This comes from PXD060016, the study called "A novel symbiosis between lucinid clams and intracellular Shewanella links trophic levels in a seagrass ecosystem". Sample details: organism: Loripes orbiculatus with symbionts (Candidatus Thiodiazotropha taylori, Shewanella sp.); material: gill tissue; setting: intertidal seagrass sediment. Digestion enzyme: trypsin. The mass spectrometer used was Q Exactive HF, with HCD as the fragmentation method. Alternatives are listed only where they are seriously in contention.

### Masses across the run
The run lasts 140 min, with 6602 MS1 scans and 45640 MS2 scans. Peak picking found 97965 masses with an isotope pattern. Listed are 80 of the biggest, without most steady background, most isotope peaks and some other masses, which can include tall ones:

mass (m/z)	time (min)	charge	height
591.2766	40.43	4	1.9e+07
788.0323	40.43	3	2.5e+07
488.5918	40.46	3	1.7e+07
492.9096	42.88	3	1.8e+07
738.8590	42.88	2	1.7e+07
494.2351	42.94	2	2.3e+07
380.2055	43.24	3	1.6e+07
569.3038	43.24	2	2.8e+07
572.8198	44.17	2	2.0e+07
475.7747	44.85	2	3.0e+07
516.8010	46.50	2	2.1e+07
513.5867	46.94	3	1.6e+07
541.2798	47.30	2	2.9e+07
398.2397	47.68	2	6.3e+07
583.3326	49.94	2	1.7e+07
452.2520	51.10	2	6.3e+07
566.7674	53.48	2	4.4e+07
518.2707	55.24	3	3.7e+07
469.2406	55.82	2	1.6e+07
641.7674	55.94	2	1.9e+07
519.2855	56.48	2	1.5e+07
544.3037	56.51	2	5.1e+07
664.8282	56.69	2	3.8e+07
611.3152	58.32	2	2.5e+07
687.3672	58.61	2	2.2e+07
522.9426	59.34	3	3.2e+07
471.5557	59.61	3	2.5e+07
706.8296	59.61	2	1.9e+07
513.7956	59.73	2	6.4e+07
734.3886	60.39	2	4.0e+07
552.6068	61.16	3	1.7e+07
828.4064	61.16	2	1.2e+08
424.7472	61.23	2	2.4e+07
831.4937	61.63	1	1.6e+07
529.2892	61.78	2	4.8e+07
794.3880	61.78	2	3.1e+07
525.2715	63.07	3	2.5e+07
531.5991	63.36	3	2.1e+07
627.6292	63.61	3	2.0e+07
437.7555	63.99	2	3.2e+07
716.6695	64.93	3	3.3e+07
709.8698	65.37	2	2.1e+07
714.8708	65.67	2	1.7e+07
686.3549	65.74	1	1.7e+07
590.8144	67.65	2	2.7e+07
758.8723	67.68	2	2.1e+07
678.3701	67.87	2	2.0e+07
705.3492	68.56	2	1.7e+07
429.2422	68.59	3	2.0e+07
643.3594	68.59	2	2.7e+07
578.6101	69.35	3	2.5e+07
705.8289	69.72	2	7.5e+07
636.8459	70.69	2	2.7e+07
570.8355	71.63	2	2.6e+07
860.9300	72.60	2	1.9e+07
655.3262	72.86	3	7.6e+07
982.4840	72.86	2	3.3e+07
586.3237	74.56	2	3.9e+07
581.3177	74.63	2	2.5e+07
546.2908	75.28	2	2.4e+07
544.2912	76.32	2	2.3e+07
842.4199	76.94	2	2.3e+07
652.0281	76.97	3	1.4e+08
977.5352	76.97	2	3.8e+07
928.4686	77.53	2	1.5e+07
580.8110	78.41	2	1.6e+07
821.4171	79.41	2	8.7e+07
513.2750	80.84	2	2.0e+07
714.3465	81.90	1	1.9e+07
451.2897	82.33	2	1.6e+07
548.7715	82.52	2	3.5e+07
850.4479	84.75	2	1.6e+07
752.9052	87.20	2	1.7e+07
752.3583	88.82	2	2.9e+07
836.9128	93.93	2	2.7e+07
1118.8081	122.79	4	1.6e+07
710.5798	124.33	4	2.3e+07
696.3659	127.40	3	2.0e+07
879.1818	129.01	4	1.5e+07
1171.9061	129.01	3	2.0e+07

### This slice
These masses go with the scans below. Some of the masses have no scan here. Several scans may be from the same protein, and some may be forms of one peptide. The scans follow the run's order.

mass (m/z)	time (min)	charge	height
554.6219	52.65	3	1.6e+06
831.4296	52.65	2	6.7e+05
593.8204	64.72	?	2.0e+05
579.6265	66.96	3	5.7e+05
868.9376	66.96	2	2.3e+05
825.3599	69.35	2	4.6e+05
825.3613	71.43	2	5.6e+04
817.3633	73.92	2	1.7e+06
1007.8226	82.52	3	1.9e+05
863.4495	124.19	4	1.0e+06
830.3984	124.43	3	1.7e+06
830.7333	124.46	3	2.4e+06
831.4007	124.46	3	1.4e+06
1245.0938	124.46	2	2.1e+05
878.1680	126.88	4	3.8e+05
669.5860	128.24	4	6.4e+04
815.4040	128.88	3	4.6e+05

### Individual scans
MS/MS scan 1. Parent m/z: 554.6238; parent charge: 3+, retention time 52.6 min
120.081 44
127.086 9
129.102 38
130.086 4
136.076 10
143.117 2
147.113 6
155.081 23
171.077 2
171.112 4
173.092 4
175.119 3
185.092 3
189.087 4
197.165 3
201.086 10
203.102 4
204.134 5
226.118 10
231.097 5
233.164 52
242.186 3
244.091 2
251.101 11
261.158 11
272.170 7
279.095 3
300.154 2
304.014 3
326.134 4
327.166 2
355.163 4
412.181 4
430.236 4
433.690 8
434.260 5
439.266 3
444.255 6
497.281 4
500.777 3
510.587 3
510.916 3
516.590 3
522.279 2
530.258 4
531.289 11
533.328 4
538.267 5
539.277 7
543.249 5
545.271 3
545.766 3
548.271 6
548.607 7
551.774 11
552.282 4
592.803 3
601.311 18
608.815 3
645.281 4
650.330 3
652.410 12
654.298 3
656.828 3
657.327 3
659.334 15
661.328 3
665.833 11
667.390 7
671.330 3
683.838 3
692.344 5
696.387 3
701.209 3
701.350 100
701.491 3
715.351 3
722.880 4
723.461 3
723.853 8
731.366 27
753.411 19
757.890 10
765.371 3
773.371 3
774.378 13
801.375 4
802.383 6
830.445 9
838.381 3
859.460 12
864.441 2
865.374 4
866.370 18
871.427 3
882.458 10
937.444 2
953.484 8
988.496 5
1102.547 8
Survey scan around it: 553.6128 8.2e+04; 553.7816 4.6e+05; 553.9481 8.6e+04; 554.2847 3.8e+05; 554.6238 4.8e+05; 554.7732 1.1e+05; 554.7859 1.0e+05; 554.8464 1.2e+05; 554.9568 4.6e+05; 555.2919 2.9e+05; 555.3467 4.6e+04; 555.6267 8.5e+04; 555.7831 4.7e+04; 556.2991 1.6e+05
Candidate: unidentified

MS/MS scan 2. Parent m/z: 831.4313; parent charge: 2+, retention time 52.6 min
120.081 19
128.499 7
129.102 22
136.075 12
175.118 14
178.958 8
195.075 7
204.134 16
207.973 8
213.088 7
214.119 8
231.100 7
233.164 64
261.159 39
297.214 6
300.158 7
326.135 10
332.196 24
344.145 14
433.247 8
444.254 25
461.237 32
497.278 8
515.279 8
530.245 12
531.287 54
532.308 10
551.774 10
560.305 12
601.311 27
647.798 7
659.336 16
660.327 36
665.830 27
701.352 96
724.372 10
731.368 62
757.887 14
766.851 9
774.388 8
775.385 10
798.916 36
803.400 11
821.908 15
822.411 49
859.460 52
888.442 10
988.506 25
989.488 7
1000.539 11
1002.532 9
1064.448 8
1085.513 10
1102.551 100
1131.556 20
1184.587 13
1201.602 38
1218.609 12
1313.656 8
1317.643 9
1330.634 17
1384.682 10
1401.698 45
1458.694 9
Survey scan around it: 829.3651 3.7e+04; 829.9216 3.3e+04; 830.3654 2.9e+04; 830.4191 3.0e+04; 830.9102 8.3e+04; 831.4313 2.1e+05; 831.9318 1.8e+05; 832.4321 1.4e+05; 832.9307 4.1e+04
Candidate: unknown

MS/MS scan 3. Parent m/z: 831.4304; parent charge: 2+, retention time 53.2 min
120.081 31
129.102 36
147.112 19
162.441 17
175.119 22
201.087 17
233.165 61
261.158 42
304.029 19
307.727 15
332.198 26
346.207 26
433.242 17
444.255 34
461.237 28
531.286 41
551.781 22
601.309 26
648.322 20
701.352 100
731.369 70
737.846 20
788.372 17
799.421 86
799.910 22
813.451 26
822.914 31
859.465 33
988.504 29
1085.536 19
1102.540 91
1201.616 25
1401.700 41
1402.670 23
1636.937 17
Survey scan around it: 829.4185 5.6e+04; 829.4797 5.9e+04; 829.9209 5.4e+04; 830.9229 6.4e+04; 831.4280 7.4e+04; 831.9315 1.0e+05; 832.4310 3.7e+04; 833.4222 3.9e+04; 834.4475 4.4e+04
Candidate: none found

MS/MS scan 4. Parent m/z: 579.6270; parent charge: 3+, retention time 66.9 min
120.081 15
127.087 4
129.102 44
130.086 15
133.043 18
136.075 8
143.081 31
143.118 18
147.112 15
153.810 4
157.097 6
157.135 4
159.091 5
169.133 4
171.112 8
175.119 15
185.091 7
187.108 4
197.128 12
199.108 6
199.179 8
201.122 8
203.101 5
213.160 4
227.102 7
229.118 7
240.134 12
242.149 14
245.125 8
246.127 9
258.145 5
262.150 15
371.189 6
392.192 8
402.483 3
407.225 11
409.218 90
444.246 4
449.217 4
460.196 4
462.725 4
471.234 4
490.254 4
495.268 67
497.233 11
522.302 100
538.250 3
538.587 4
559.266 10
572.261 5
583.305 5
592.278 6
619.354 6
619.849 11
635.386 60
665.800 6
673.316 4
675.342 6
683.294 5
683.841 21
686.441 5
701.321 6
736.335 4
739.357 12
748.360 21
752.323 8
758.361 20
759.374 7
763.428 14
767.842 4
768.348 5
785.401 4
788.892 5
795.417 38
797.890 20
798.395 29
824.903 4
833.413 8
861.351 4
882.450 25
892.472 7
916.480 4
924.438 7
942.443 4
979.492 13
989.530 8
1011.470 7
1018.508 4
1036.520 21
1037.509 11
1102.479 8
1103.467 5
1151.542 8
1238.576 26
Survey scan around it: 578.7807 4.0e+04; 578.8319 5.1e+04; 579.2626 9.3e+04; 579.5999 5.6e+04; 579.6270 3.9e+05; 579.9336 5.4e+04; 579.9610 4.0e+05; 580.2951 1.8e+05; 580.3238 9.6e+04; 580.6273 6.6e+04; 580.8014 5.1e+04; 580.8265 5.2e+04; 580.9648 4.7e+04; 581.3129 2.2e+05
Candidate: AAVEKSDGPSC(cam)LIFSR - secure
From: Transketolase (tkt, A0A9E4N6I2, Candidatus Thiodiazotropha)
Peaks accounted for: 120.08 -> imm. F; 133.04 -> imm. C(cam); 143.08 -> b2; 143.12 -> internal AV-CO; 157.10 -> internal PS-CO; 171.11 -> internal AV; 175.12 -> y1; 185.09 -> internal PS; 201.12 -> internal VE-CO; 229.12 -> internal VE; 240.13 -> internal EK-H2O; 242.15 -> b3; 245.13 -> y2-NH3; 258.15 -> internal EK; 262.15 -> y2; 371.19 -> b4; 392.19 -> y3-NH3; 409.22 -> y3; 444.25 -> internal VEKS; 462.73 -> b10-H2O++; 490.25 -> y8++; 522.30 -> y4; 635.39 -> y5; 683.84 -> y12++; 739.36 -> y13-H2O++; 748.36 -> y13++; 758.36 -> b8; 788.89 -> y14-H2O++; 795.42 -> y6; 797.89 -> y14++; 798.40 -> y14++ isotope; 824.90 -> y15-NH3++; 833.41 -> y15++; 882.45 -> y7; 924.44 -> b10-H2O; 942.44 -> b10; 979.49 -> y8; 1018.51 -> y9-H2O; 1036.52 -> y9; 1102.48 -> b11; 1151.54 -> y10; 1238.58 -> y11

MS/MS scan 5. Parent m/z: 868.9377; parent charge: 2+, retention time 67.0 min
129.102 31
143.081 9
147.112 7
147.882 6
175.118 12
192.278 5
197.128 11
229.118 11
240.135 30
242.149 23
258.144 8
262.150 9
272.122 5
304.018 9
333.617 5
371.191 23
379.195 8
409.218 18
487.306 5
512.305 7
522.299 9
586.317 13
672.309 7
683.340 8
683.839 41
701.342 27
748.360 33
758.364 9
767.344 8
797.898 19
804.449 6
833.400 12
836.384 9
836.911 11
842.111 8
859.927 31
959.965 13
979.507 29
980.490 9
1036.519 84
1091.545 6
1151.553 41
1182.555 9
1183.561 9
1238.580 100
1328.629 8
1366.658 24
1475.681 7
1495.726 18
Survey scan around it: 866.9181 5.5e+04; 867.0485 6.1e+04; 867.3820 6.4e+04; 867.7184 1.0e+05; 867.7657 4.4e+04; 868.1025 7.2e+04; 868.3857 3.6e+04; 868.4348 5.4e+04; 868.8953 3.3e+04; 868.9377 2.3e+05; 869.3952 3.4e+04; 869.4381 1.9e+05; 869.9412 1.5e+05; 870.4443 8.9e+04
The same neutral mass as scan 4, at another charge and at about the same time. Shared peaks include scan 4's y4, y8, y9, y10, y11, y12++, y13++ and y14++.
Candidate: AAVEKSDGPSC(cam)LIFSR - secure
From: Transketolase (tkt, A0A9E4N6I2, Candidatus Thiodiazotropha)
Peaks accounted for: 143.08 -> b2; 175.12 -> y1; 229.12 -> internal VE; 240.14 -> internal EK-H2O; 242.15 -> b3; 258.14 -> internal EK; 262.15 -> y2; 371.19 -> b4; 409.22 -> y3; 522.30 -> y4; 586.32 -> b6; 683.34 -> b7-H2O; 683.84 -> y12++; 701.34 -> b7; 748.36 -> y13++; 758.36 -> b8; 797.90 -> y14++; 859.93 -> prec-H2O++; 979.51 -> y8; 1036.52 -> y9; 1151.55 -> y10; 1238.58 -> y11; 1366.66 -> y12; 1495.73 -> y13

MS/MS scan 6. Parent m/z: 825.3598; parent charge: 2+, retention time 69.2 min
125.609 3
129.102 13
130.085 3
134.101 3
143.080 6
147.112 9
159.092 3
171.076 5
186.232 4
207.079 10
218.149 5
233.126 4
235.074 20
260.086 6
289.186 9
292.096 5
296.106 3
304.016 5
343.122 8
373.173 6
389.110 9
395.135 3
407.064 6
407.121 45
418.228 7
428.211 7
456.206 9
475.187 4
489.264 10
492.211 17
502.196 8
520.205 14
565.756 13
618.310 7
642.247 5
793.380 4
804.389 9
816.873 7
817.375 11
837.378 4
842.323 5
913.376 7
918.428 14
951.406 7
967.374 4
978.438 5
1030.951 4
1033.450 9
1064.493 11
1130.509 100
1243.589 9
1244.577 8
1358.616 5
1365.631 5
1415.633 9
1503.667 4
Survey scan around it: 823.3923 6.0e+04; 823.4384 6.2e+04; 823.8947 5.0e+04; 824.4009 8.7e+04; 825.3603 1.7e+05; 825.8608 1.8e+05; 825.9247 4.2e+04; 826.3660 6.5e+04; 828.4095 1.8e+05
Candidate: M(ox)SGDLPDNWEAEAAK - secure
From: Transketolase (tkt, A0A9E4N6I2, Candidatus Thiodiazotropha)
Peaks accounted for: 129.10 -> y1-H2O; 130.09 -> y1-NH3; 143.08 -> internal AA; 147.11 -> y1; 159.09 -> imm. W; 171.08 -> b2-CH4SO; 207.08 -> a2; 218.15 -> y2; 235.07 -> b2; 260.09 -> internal SGD; 289.19 -> y3; 292.10 -> b3; 343.12 -> b4-CH4SO; 373.17 -> internal SGDL; 389.11 -> b4-H2O; 407.12 -> b4; 418.23 -> y4; 456.21 -> b5-CH4SO; 489.26 -> y5; 492.21 -> a5; 502.20 -> b5-H2O; 520.21 -> b5; 565.76 -> y10++; 618.31 -> y6; 642.25 -> internal PDNWE; 804.39 -> y7; 918.43 -> y8; 1033.45 -> y9; 1130.51 -> y10; 1243.59 -> y11; 1358.62 -> y12; 1415.63 -> y13

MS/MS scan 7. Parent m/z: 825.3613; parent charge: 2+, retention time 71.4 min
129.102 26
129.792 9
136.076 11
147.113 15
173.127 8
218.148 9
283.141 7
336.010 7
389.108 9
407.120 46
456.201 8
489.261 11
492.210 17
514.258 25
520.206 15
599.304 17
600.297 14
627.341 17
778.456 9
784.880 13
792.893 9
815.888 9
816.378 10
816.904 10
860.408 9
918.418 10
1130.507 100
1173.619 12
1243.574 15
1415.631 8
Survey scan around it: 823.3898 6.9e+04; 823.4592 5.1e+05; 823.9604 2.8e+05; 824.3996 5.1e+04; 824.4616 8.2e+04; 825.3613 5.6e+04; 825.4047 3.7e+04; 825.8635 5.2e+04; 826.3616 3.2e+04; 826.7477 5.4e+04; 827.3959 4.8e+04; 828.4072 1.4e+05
Same precursor as scan 6, but 2 min later. The peaks in common include scan 6's b5, y1, y2, y5, y8, y10, y11 and y13.
Candidate: M(ox)SGDLPDNWEAEAAK - secure
From: Transketolase (tkt, A0A9E4N6I2, Candidatus Thiodiazotropha)
Peaks accounted for: 129.10 -> y1-H2O; 147.11 -> y1; 218.15 -> y2; 389.11 -> b4-H2O; 407.12 -> b4; 456.20 -> b5-CH4SO; 489.26 -> y5; 492.21 -> a5; 520.21 -> b5; 600.30 -> y6-H2O; 918.42 -> y8; 1130.51 -> y10; 1243.57 -> y11; 1415.63 -> y13

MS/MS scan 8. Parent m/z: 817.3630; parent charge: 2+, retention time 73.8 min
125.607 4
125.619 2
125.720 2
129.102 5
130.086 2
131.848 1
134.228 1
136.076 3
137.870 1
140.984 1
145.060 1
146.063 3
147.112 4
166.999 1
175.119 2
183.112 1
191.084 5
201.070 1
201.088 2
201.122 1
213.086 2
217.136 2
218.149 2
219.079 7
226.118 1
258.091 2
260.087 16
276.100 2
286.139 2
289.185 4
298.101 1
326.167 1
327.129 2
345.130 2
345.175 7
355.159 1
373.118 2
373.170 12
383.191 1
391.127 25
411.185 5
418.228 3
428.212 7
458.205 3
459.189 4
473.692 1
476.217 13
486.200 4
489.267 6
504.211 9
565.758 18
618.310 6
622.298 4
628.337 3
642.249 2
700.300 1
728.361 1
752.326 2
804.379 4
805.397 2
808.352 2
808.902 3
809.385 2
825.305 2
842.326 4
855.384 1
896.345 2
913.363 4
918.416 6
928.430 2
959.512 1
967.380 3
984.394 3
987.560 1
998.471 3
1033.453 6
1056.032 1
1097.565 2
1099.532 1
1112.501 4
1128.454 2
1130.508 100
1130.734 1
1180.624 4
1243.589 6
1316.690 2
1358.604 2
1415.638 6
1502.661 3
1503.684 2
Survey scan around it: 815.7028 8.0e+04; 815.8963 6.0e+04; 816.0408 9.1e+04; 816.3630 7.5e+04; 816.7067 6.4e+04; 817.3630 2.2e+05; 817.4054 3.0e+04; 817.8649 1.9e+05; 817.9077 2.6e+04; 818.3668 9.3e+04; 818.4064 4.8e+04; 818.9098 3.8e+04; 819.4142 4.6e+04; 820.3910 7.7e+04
Against scan 6, the neutral mass is about 15.99 Da lighter. Recurring here: scan 6's y6, y7, y9, y10, y10++, y11, y12 and y13. Moved by the same mass: that scan's b2 to 219.08, b3 to 276.10, b4 to 391.13, b5 to 504.21.
Candidate: MSGDLPDNWEAEAAK - secure
From: Transketolase (tkt, A0A9E4N6I2, Candidatus Thiodiazotropha)
Peaks accounted for: 129.10 -> y1-H2O; 130.09 -> y1-NH3; 145.06 -> internal SG; 147.11 -> y1; 191.08 -> a2; 201.07 -> b2-H2O; 201.12 -> y2-NH3; 213.09 -> internal PD; 218.15 -> y2; 219.08 -> b2; 258.09 -> b3-H2O; 260.09 -> internal SGD; 276.10 -> b3; 286.14 -> internal GDL; 289.19 -> y3; 327.13 -> internal PDN; 373.12 -> b4-H2O; 373.17 -> internal SGDL; 383.19 -> internal GDLP; 391.13 -> b4; 418.23 -> y4; 476.22 -> a5; 486.20 -> b5-H2O; 489.27 -> y5; 504.21 -> b5; 565.76 -> y10++; 618.31 -> y6; 622.30 -> y11++; 642.25 -> internal PDNWE; 804.38 -> y7; 808.35 -> prec-H2O++; 1033.45 -> y9; 1112.50 -> y10-H2O; 1130.51 -> y10; 1243.59 -> y11; 1358.60 -> y12; 1415.64 -> y13; 1502.66 -> y14

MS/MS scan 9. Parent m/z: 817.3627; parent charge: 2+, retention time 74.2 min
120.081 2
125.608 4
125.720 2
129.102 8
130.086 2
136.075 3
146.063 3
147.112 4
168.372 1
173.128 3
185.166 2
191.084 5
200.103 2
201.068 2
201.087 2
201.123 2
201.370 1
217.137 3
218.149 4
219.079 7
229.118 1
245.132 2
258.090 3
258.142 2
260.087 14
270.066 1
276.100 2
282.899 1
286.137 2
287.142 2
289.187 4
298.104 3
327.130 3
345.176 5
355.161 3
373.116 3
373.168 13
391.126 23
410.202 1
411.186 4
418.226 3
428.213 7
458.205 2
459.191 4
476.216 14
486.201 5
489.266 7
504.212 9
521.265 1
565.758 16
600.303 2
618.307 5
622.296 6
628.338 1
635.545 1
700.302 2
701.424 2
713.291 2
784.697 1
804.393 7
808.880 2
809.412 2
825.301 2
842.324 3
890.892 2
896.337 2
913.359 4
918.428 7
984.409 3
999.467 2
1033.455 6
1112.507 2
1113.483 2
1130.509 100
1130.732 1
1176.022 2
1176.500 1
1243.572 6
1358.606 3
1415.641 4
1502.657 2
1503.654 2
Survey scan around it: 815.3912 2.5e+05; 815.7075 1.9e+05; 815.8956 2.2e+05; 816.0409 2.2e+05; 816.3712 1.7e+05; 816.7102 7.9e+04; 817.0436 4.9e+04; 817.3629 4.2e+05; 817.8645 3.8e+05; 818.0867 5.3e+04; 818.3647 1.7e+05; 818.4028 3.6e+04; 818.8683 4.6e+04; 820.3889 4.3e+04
Same precursor as scan 8 and at about the same time. Recurring here: that scan's y7, y9, y10, y10++, y11++, y12, y13 and y14.
Candidate: MSGDLPDNWEAEAAK - secure
From: Transketolase (tkt, A0A9E4N6I2, Candidatus Thiodiazotropha)
Peaks accounted for: 129.10 -> y1-H2O; 130.09 -> y1-NH3; 147.11 -> y1; 191.08 -> a2; 201.07 -> b2-H2O; 201.09 -> internal EA; 201.12 -> y2-NH3; 218.15 -> y2; 219.08 -> b2; 229.12 -> internal DL; 258.09 -> b3-H2O; 260.09 -> internal SGD; 276.10 -> b3; 286.14 -> internal GDL; 289.19 -> y3; 327.13 -> internal PDN; 373.12 -> b4-H2O; 373.17 -> internal SGDL; 391.13 -> b4; 418.23 -> y4; 476.22 -> a5; 486.20 -> b5-H2O; 489.27 -> y5; 504.21 -> b5; 565.76 -> y10++; 600.30 -> y6-H2O; 618.31 -> y6; 622.30 -> y11++; 713.29 -> internal PDNWEA; 804.39 -> y7; 918.43 -> y8; 1033.46 -> y9; 1112.51 -> y10-H2O; 1113.48 -> y10-NH3; 1130.51 -> y10; 1358.61 -> y12; 1415.64 -> y13; 1502.66 -> y14; 1503.65 -> y14 isotope

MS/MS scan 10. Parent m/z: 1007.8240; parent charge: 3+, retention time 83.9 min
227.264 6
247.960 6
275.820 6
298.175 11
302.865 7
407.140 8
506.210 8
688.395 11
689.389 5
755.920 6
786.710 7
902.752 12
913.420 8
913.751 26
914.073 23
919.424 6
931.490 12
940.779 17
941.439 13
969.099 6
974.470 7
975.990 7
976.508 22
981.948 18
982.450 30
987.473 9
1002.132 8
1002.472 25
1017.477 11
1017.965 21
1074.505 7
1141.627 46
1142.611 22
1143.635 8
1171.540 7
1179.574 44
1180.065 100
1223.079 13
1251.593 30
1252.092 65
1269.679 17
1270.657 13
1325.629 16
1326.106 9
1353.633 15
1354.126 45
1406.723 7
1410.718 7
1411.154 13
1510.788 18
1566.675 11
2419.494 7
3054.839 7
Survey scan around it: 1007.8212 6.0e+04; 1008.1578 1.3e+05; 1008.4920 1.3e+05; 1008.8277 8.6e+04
Candidate: TTIGFGSPNLAGSHDC(cam)HGAPLGADEIVATR - probable
From: Transketolase (tkt, A0A9E4N6I2, Candidatus Thiodiazotropha)
Peaks accounted for: 298.18 -> b3-H2O; 688.40 -> y6; 931.49 -> y9; 981.95 -> y19++; 982.45 -> y19++ isotope; 1002.13 -> prec-NH3+++; 1002.47 -> prec-NH3+++ isotope; 1017.48 -> y20++; 1074.51 -> b22++; 1141.63 -> y11; 1179.57 -> y23++; 1223.08 -> y24++; 1251.59 -> y25++; 1252.09 -> y25++ isotope; 1269.68 -> y13; 1353.63 -> y27++; 1354.13 -> y27++ isotope; 1406.72 -> y14

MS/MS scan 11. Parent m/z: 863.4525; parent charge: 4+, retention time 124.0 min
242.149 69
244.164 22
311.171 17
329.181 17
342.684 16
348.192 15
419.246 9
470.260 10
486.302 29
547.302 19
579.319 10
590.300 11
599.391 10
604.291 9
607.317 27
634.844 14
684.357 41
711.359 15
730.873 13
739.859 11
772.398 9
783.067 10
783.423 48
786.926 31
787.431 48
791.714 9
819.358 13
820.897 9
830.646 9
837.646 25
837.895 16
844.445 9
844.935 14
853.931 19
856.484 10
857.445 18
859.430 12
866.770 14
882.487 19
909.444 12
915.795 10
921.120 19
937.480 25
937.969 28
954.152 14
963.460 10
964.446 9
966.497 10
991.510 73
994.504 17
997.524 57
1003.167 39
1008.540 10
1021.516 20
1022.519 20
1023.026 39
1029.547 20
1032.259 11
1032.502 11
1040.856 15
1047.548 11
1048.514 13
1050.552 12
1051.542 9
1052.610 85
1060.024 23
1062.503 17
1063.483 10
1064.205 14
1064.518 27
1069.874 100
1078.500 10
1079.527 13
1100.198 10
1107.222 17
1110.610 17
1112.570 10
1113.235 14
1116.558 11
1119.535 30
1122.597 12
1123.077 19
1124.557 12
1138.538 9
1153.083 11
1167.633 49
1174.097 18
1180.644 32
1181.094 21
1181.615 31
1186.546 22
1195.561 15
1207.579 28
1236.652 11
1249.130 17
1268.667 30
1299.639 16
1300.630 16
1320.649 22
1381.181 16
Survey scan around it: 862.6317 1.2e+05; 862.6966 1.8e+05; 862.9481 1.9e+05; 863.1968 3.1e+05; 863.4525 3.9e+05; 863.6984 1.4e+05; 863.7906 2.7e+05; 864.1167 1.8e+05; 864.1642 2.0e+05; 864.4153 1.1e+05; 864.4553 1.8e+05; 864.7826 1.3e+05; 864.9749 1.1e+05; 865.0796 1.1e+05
Candidate: IQSIFVYTHDSIGLGEDGPTHQ(deam)PVEQIPTLR via the M+2 peak - favoured; alternatively IQSIFVYTHDSIGLGEDGPTHQPVEQIPTLR via the M+3 peak - outside chance
From: Transketolase (tkt, A0A9E4N6I2, Candidatus Thiodiazotropha)
Peaks accounted for (best match): 242.15 -> b2; 311.17 -> b3-H2O; 329.18 -> b3; 348.19 -> internal SIF; 470.26 -> internal VEQI; 486.30 -> y4; 599.39 -> y5; 787.43 -> y14++; 844.94 -> y15++; 856.48 -> y7; 866.77 -> y24+++; 909.44 -> y16++; 921.12 -> y25+++; 937.97 -> y17++; 954.15 -> y26+++; 994.50 -> y18++; 1003.17 -> y27+++; 1023.03 -> y19++; 1040.86 -> y28+++; 1052.61 -> y9; 1069.87 -> y29+++; 1112.57 -> y30+++; 1123.08 -> y21++; 1249.13 -> y23++; 1299.64 -> y24++; 1381.18 -> y25++

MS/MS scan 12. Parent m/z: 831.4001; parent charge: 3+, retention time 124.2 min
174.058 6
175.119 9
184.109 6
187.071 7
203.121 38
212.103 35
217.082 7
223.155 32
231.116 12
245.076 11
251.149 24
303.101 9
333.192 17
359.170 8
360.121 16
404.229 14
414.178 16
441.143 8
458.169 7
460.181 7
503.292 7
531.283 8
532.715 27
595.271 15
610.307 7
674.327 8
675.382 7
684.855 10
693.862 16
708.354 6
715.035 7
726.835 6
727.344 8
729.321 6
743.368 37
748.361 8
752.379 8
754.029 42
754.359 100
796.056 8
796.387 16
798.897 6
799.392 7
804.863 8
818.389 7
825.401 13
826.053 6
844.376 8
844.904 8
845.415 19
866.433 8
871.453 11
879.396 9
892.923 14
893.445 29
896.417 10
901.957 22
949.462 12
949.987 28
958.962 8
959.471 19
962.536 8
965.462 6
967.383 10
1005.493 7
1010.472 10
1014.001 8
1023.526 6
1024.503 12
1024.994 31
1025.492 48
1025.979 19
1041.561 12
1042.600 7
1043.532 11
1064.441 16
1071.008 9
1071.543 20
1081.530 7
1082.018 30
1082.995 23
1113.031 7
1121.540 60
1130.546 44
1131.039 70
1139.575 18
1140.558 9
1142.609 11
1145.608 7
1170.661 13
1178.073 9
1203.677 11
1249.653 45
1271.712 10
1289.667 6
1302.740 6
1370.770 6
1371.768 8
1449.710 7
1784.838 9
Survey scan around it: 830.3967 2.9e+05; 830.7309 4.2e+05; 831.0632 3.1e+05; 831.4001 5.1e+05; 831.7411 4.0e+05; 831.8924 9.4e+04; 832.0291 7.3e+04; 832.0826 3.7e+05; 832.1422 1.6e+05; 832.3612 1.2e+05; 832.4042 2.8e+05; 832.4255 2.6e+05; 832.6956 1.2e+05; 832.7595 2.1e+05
Candidate: MVPN(deam)MDLWRPC(cam)DAVETAVAWK via the M+2 peak - uncertain; alternatively MVPNMDLWRPC(cam)DAVETAVAWK via the M+3 peak - uncertain
From: Transketolase (tkt, A0A9E4N6I2, Candidatus Thiodiazotropha)
Peaks accounted for (best match): 203.12 -> a2; 231.12 -> b2; 333.19 -> y2; 404.23 -> y3; 503.29 -> y4; 675.38 -> y6; 743.37 -> y13-NH3++; 844.90 -> y14++; 958.96 -> y16++; 959.47 -> y16++ isotope; 1024.50 -> y17++; 1071.54 -> y10-H2O; 1082.02 -> y18++; 1121.54 -> y19-H2O++; 1130.55 -> y19++; 1131.04 -> y19++ isotope

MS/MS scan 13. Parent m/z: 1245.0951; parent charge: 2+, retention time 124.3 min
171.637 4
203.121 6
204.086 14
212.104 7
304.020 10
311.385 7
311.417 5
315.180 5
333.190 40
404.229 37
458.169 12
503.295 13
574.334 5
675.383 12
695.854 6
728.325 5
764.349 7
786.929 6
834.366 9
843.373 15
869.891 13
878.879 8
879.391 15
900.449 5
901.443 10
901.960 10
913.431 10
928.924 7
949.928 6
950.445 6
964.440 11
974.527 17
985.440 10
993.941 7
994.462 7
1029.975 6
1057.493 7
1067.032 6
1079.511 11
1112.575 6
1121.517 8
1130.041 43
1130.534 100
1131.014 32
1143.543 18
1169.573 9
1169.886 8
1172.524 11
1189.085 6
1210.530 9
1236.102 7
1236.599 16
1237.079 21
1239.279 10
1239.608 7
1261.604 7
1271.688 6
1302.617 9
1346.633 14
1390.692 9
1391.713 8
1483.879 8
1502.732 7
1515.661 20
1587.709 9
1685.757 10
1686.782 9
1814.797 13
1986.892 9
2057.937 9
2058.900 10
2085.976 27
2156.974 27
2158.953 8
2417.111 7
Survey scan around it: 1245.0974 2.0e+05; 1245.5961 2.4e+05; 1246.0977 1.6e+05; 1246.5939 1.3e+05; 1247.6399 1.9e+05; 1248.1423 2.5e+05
Candidate: MVPNMDLWRPC(cam)DAVETAVAWK - secure
From: Transketolase (tkt, A0A9E4N6I2, Candidatus Thiodiazotropha)
Peaks accounted for: 203.12 -> a2; 212.10 -> internal PN; 315.18 -> y2-H2O; 333.19 -> y2; 404.23 -> y3; 458.17 -> internal PNMD; 503.30 -> y4; 574.33 -> y5; 675.38 -> y6; 834.37 -> b14-H2O++; 843.37 -> b14++; 901.44 -> y15++; 949.93 -> b16-NH3++; 950.45 -> y16-NH3++; 974.53 -> y9; 985.44 -> b17-NH3++; 993.94 -> b17++; 1121.52 -> y19-NH3++; 1130.04 -> y19++; 1130.53 -> y19++ isotope; 1143.54 -> b9; 1236.10 -> prec-H2O++; 1236.60 -> prec-H2O++ isotope; 1346.63 -> y12; 1502.73 -> y13; 1515.66 -> b12; 1685.76 -> b14; 1814.80 -> b15; 1986.89 -> b17; 2085.98 -> b18; 2156.97 -> b19

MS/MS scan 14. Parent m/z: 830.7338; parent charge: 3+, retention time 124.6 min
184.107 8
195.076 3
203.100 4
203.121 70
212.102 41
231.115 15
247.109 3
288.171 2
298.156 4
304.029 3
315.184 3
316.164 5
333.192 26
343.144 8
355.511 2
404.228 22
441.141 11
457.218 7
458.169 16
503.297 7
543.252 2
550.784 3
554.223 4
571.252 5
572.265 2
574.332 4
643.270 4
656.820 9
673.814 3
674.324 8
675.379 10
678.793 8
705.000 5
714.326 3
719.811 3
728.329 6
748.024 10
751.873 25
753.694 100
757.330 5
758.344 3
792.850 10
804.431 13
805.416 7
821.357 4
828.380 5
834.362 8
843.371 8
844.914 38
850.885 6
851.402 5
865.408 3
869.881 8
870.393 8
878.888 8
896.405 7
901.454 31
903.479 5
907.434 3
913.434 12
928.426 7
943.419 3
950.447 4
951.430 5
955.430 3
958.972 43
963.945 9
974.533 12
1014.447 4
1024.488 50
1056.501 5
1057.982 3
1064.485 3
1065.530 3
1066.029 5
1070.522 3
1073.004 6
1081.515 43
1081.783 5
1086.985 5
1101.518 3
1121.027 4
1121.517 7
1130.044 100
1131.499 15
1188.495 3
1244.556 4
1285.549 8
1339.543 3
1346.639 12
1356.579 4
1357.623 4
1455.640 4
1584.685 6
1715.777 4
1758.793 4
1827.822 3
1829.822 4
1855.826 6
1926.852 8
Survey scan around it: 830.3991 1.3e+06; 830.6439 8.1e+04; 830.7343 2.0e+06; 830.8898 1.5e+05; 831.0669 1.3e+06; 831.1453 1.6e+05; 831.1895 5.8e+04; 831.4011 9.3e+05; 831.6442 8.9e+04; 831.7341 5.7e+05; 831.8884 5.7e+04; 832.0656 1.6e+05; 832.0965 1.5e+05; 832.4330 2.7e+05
Candidate: MVPNMDLWRPC(cam)DAVETAVAWK via the M+1 peak - secure
From: Transketolase (tkt, A0A9E4N6I2, Candidatus Thiodiazotropha)
Peaks accounted for: 184.11 -> internal PN-CO; 203.12 -> a2; 212.10 -> internal PN; 231.12 -> b2; 316.16 -> y2-NH3; 333.19 -> y2; 343.14 -> internal PNM; 404.23 -> y3; 458.17 -> internal PNMD; 503.30 -> y4; 571.25 -> internal PNMDL; 572.27 -> b9++; 574.33 -> y5; 673.81 -> y12++; 675.38 -> y6; 751.87 -> y13++; 753.69 -> y19+++; 757.33 -> internal PNMDLW; 758.34 -> b12++; 804.43 -> y7; 834.36 -> b14-H2O++; 843.37 -> b14++; 844.91 -> y14++; 901.45 -> y15++; 903.48 -> y8; 950.45 -> y16-NH3++; 958.97 -> y16++; 974.53 -> y9; 1024.49 -> y17++; 1073.00 -> y18-NH3++; 1081.52 -> y18++; 1121.03 -> y19-H2O++; 1121.52 -> y19-NH3++; 1130.04 -> y19++; 1346.64 -> y12

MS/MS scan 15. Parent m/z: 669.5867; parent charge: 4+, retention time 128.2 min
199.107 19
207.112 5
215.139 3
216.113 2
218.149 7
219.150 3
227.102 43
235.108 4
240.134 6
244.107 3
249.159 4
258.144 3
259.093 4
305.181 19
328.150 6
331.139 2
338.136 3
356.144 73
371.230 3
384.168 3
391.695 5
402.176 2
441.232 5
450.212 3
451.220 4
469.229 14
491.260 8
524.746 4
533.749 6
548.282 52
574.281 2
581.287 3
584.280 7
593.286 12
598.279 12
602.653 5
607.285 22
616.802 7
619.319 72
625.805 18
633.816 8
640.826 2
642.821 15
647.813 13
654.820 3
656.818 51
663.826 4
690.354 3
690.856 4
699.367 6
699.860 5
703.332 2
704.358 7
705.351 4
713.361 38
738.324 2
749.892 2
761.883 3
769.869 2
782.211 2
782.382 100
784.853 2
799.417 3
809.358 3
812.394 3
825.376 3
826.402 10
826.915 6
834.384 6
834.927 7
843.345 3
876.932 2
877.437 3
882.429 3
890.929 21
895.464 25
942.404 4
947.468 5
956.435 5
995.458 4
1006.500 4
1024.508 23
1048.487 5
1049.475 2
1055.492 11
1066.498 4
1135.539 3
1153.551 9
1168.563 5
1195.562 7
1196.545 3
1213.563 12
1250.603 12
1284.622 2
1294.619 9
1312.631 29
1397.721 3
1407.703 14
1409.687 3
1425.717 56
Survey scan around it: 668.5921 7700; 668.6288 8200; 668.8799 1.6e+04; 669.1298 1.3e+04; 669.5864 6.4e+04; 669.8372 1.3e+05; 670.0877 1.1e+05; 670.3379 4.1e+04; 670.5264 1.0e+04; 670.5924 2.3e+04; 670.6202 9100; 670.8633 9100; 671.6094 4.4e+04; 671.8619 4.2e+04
Candidate: EKLGWEHDAFVIPEEIYAGWSAK - secure
From: Transketolase (tkt, A0A9E4N6I2, Candidatus Thiodiazotropha)
Peaks accounted for: 199.11 -> internal PE-CO; 207.11 -> internal YA-CO; 216.11 -> internal GW-CO; 218.15 -> y2; 219.15 -> y2 isotope; 227.10 -> internal PE; 235.11 -> internal YA; 240.13 -> b2-H2O; 244.11 -> internal GW; 258.14 -> b2; 259.09 -> internal EE; 305.18 -> y3; 331.14 -> internal GWS; 338.14 -> internal PEE-H2O; 356.14 -> internal PEE; 371.23 -> b3; 391.70 -> y7++; 402.18 -> internal AGWS; 469.23 -> internal IPEE; 491.26 -> y4; 524.75 -> b9-H2O++; 533.75 -> b9++; 548.28 -> y5; 598.28 -> b10-H2O++; 607.29 -> b10++; 616.80 -> y11-H2O++; 619.32 -> y6; 625.81 -> y11++; 647.81 -> b11-H2O++; 656.82 -> b11++; 703.33 -> internal PEEIYA; 704.36 -> b12-H2O++; 713.36 -> b12++; 761.88 -> b13++; 782.38 -> y7; 826.40 -> b14++; 890.93 -> b15++; 895.46 -> y8; 947.47 -> b16++; 995.46 -> b8; 1006.50 -> y9-H2O; 1024.51 -> y9; 1048.49 -> b9-H2O; 1049.48 -> b9-NH3; 1066.50 -> b9; 1135.54 -> y10-H2O; 1153.55 -> y10; 1196.55 -> b10-NH3; 1213.56 -> b10; 1250.60 -> y11; 1294.62 -> b11-H2O; 1312.63 -> b11; 1397.72 -> a12; 1407.70 -> b12-H2O; 1425.72 -> b12

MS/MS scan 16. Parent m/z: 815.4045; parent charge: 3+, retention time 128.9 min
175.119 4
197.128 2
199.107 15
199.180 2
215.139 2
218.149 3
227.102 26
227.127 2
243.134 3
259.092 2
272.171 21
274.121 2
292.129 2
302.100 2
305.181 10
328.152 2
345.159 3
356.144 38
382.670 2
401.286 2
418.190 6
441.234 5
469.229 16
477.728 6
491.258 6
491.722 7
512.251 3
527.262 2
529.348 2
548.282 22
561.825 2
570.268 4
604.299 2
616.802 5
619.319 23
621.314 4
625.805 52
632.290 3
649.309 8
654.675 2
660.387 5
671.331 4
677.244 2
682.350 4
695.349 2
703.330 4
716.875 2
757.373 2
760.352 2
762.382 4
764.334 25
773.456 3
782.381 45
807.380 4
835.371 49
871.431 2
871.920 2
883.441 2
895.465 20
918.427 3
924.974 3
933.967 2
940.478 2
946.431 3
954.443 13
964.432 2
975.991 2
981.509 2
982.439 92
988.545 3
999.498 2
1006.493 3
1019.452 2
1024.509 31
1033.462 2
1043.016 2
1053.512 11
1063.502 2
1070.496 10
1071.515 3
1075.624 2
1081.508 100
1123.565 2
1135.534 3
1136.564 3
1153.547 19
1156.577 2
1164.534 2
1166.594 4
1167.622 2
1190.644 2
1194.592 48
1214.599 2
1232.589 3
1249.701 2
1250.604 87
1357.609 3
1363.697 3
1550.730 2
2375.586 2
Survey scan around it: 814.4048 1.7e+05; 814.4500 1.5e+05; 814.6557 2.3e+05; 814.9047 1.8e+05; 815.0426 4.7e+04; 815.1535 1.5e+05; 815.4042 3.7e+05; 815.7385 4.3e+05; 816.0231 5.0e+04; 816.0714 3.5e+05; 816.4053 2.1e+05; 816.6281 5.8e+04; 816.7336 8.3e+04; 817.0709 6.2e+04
Against scan 15, this peptide measures about 231.13 Da lighter. The peaks in common include that scan's y5, y6, y7, y8, y9, y10, y11 and y11++. Shifted by that mass, divided by the ion's charge: scan 15's b8 to 764.33 (b6 here), b9 to 835.37 (b7 here), b9++ to 418.19 (b7++ here), b10 to 982.44 (b8 here), b10++ to 491.72 (b8++ here).
Candidate: (+26)-LGWEHDAFVIPEEIYAGWSAK - probable
From: Transketolase (tkt, A0A9E4N6I2, Candidatus Thiodiazotropha)
Peaks accounted for: 197.13 -> b2; 199.11 -> internal PE-CO; 215.14 -> internal EI-CO; 218.15 -> y2; 227.10 -> internal PE; 243.13 -> internal EI; 259.09 -> internal EE; 292.13 -> internal YAG; 305.18 -> y3; 356.14 -> internal PEE; 382.67 -> b6++; 418.19 -> b7++; 469.23 -> internal IPEE; 491.26 -> y4; 491.72 -> b8++; 512.25 -> b4; 548.28 -> y5; 616.80 -> y11-H2O++; 619.32 -> y6; 621.31 -> a5; 625.81 -> y11++; 632.29 -> internal PEEIY; 649.31 -> b5; 682.35 -> y12++; 703.33 -> internal PEEIYA; 764.33 -> b6; 782.38 -> y7; 807.38 -> a7; 835.37 -> b7; 895.47 -> y8; 954.44 -> a8; 964.43 -> b8-H2O; 982.44 -> b8; 1006.49 -> y9-H2O; 1024.51 -> y9; 1053.51 -> a9; 1063.50 -> b9-H2O; 1081.51 -> b9; 1135.53 -> y10-H2O; 1153.55 -> y10; 1166.59 -> a10; 1194.59 -> b10; 1232.59 -> y11-H2O; 1250.60 -> y11; 1363.70 -> y12

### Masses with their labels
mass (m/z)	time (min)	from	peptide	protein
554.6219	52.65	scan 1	unassigned	-
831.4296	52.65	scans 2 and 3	unassigned	-
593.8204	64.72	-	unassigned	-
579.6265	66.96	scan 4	AAVEKSDGPSC(cam)LIFSR	tkt
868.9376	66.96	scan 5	AAVEKSDGPSC(cam)LIFSR	tkt
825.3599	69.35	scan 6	M(ox)SGDLPDNWEAEAAK	tkt
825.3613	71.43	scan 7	M(ox)SGDLPDNWEAEAAK	tkt
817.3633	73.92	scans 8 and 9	MSGDLPDNWEAEAAK	tkt
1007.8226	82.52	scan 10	TTIGFGSPNLAGSHDC(cam)HGAPLGADEIVATR	tkt
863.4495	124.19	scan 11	IQSIFVYTHDSIGLGEDGPTHQ(deam)PVEQIPTLR via the M+2 peak (uncertain)	tkt
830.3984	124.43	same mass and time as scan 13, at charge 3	MVPNMDLWRPC(cam)DAVETAVAWK	tkt
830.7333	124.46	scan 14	MVPNMDLWRPC(cam)DAVETAVAWK via the M+1 peak	tkt
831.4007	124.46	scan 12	MVPN(deam)MDLWRPC(cam)DAVETAVAWK via the M+2 peak (uncertain)	tkt
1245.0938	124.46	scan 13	MVPNMDLWRPC(cam)DAVETAVAWK	tkt
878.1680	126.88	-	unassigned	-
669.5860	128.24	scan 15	EKLGWEHDAFVIPEEIYAGWSAK	tkt
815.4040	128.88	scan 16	(+26)-LGWEHDAFVIPEEIYAGWSAK	tkt

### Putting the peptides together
- Scans 4, 5, 6, 7, 8, 9, 10, 11, 12, 13, 14, 15 and 16: 7 peptides of Transketolase (tkt, A0A9E4N6I2, Candidatus Thiodiazotropha). These scans cover residues 245-297, 329-343 and 454-521 of its 662 residues.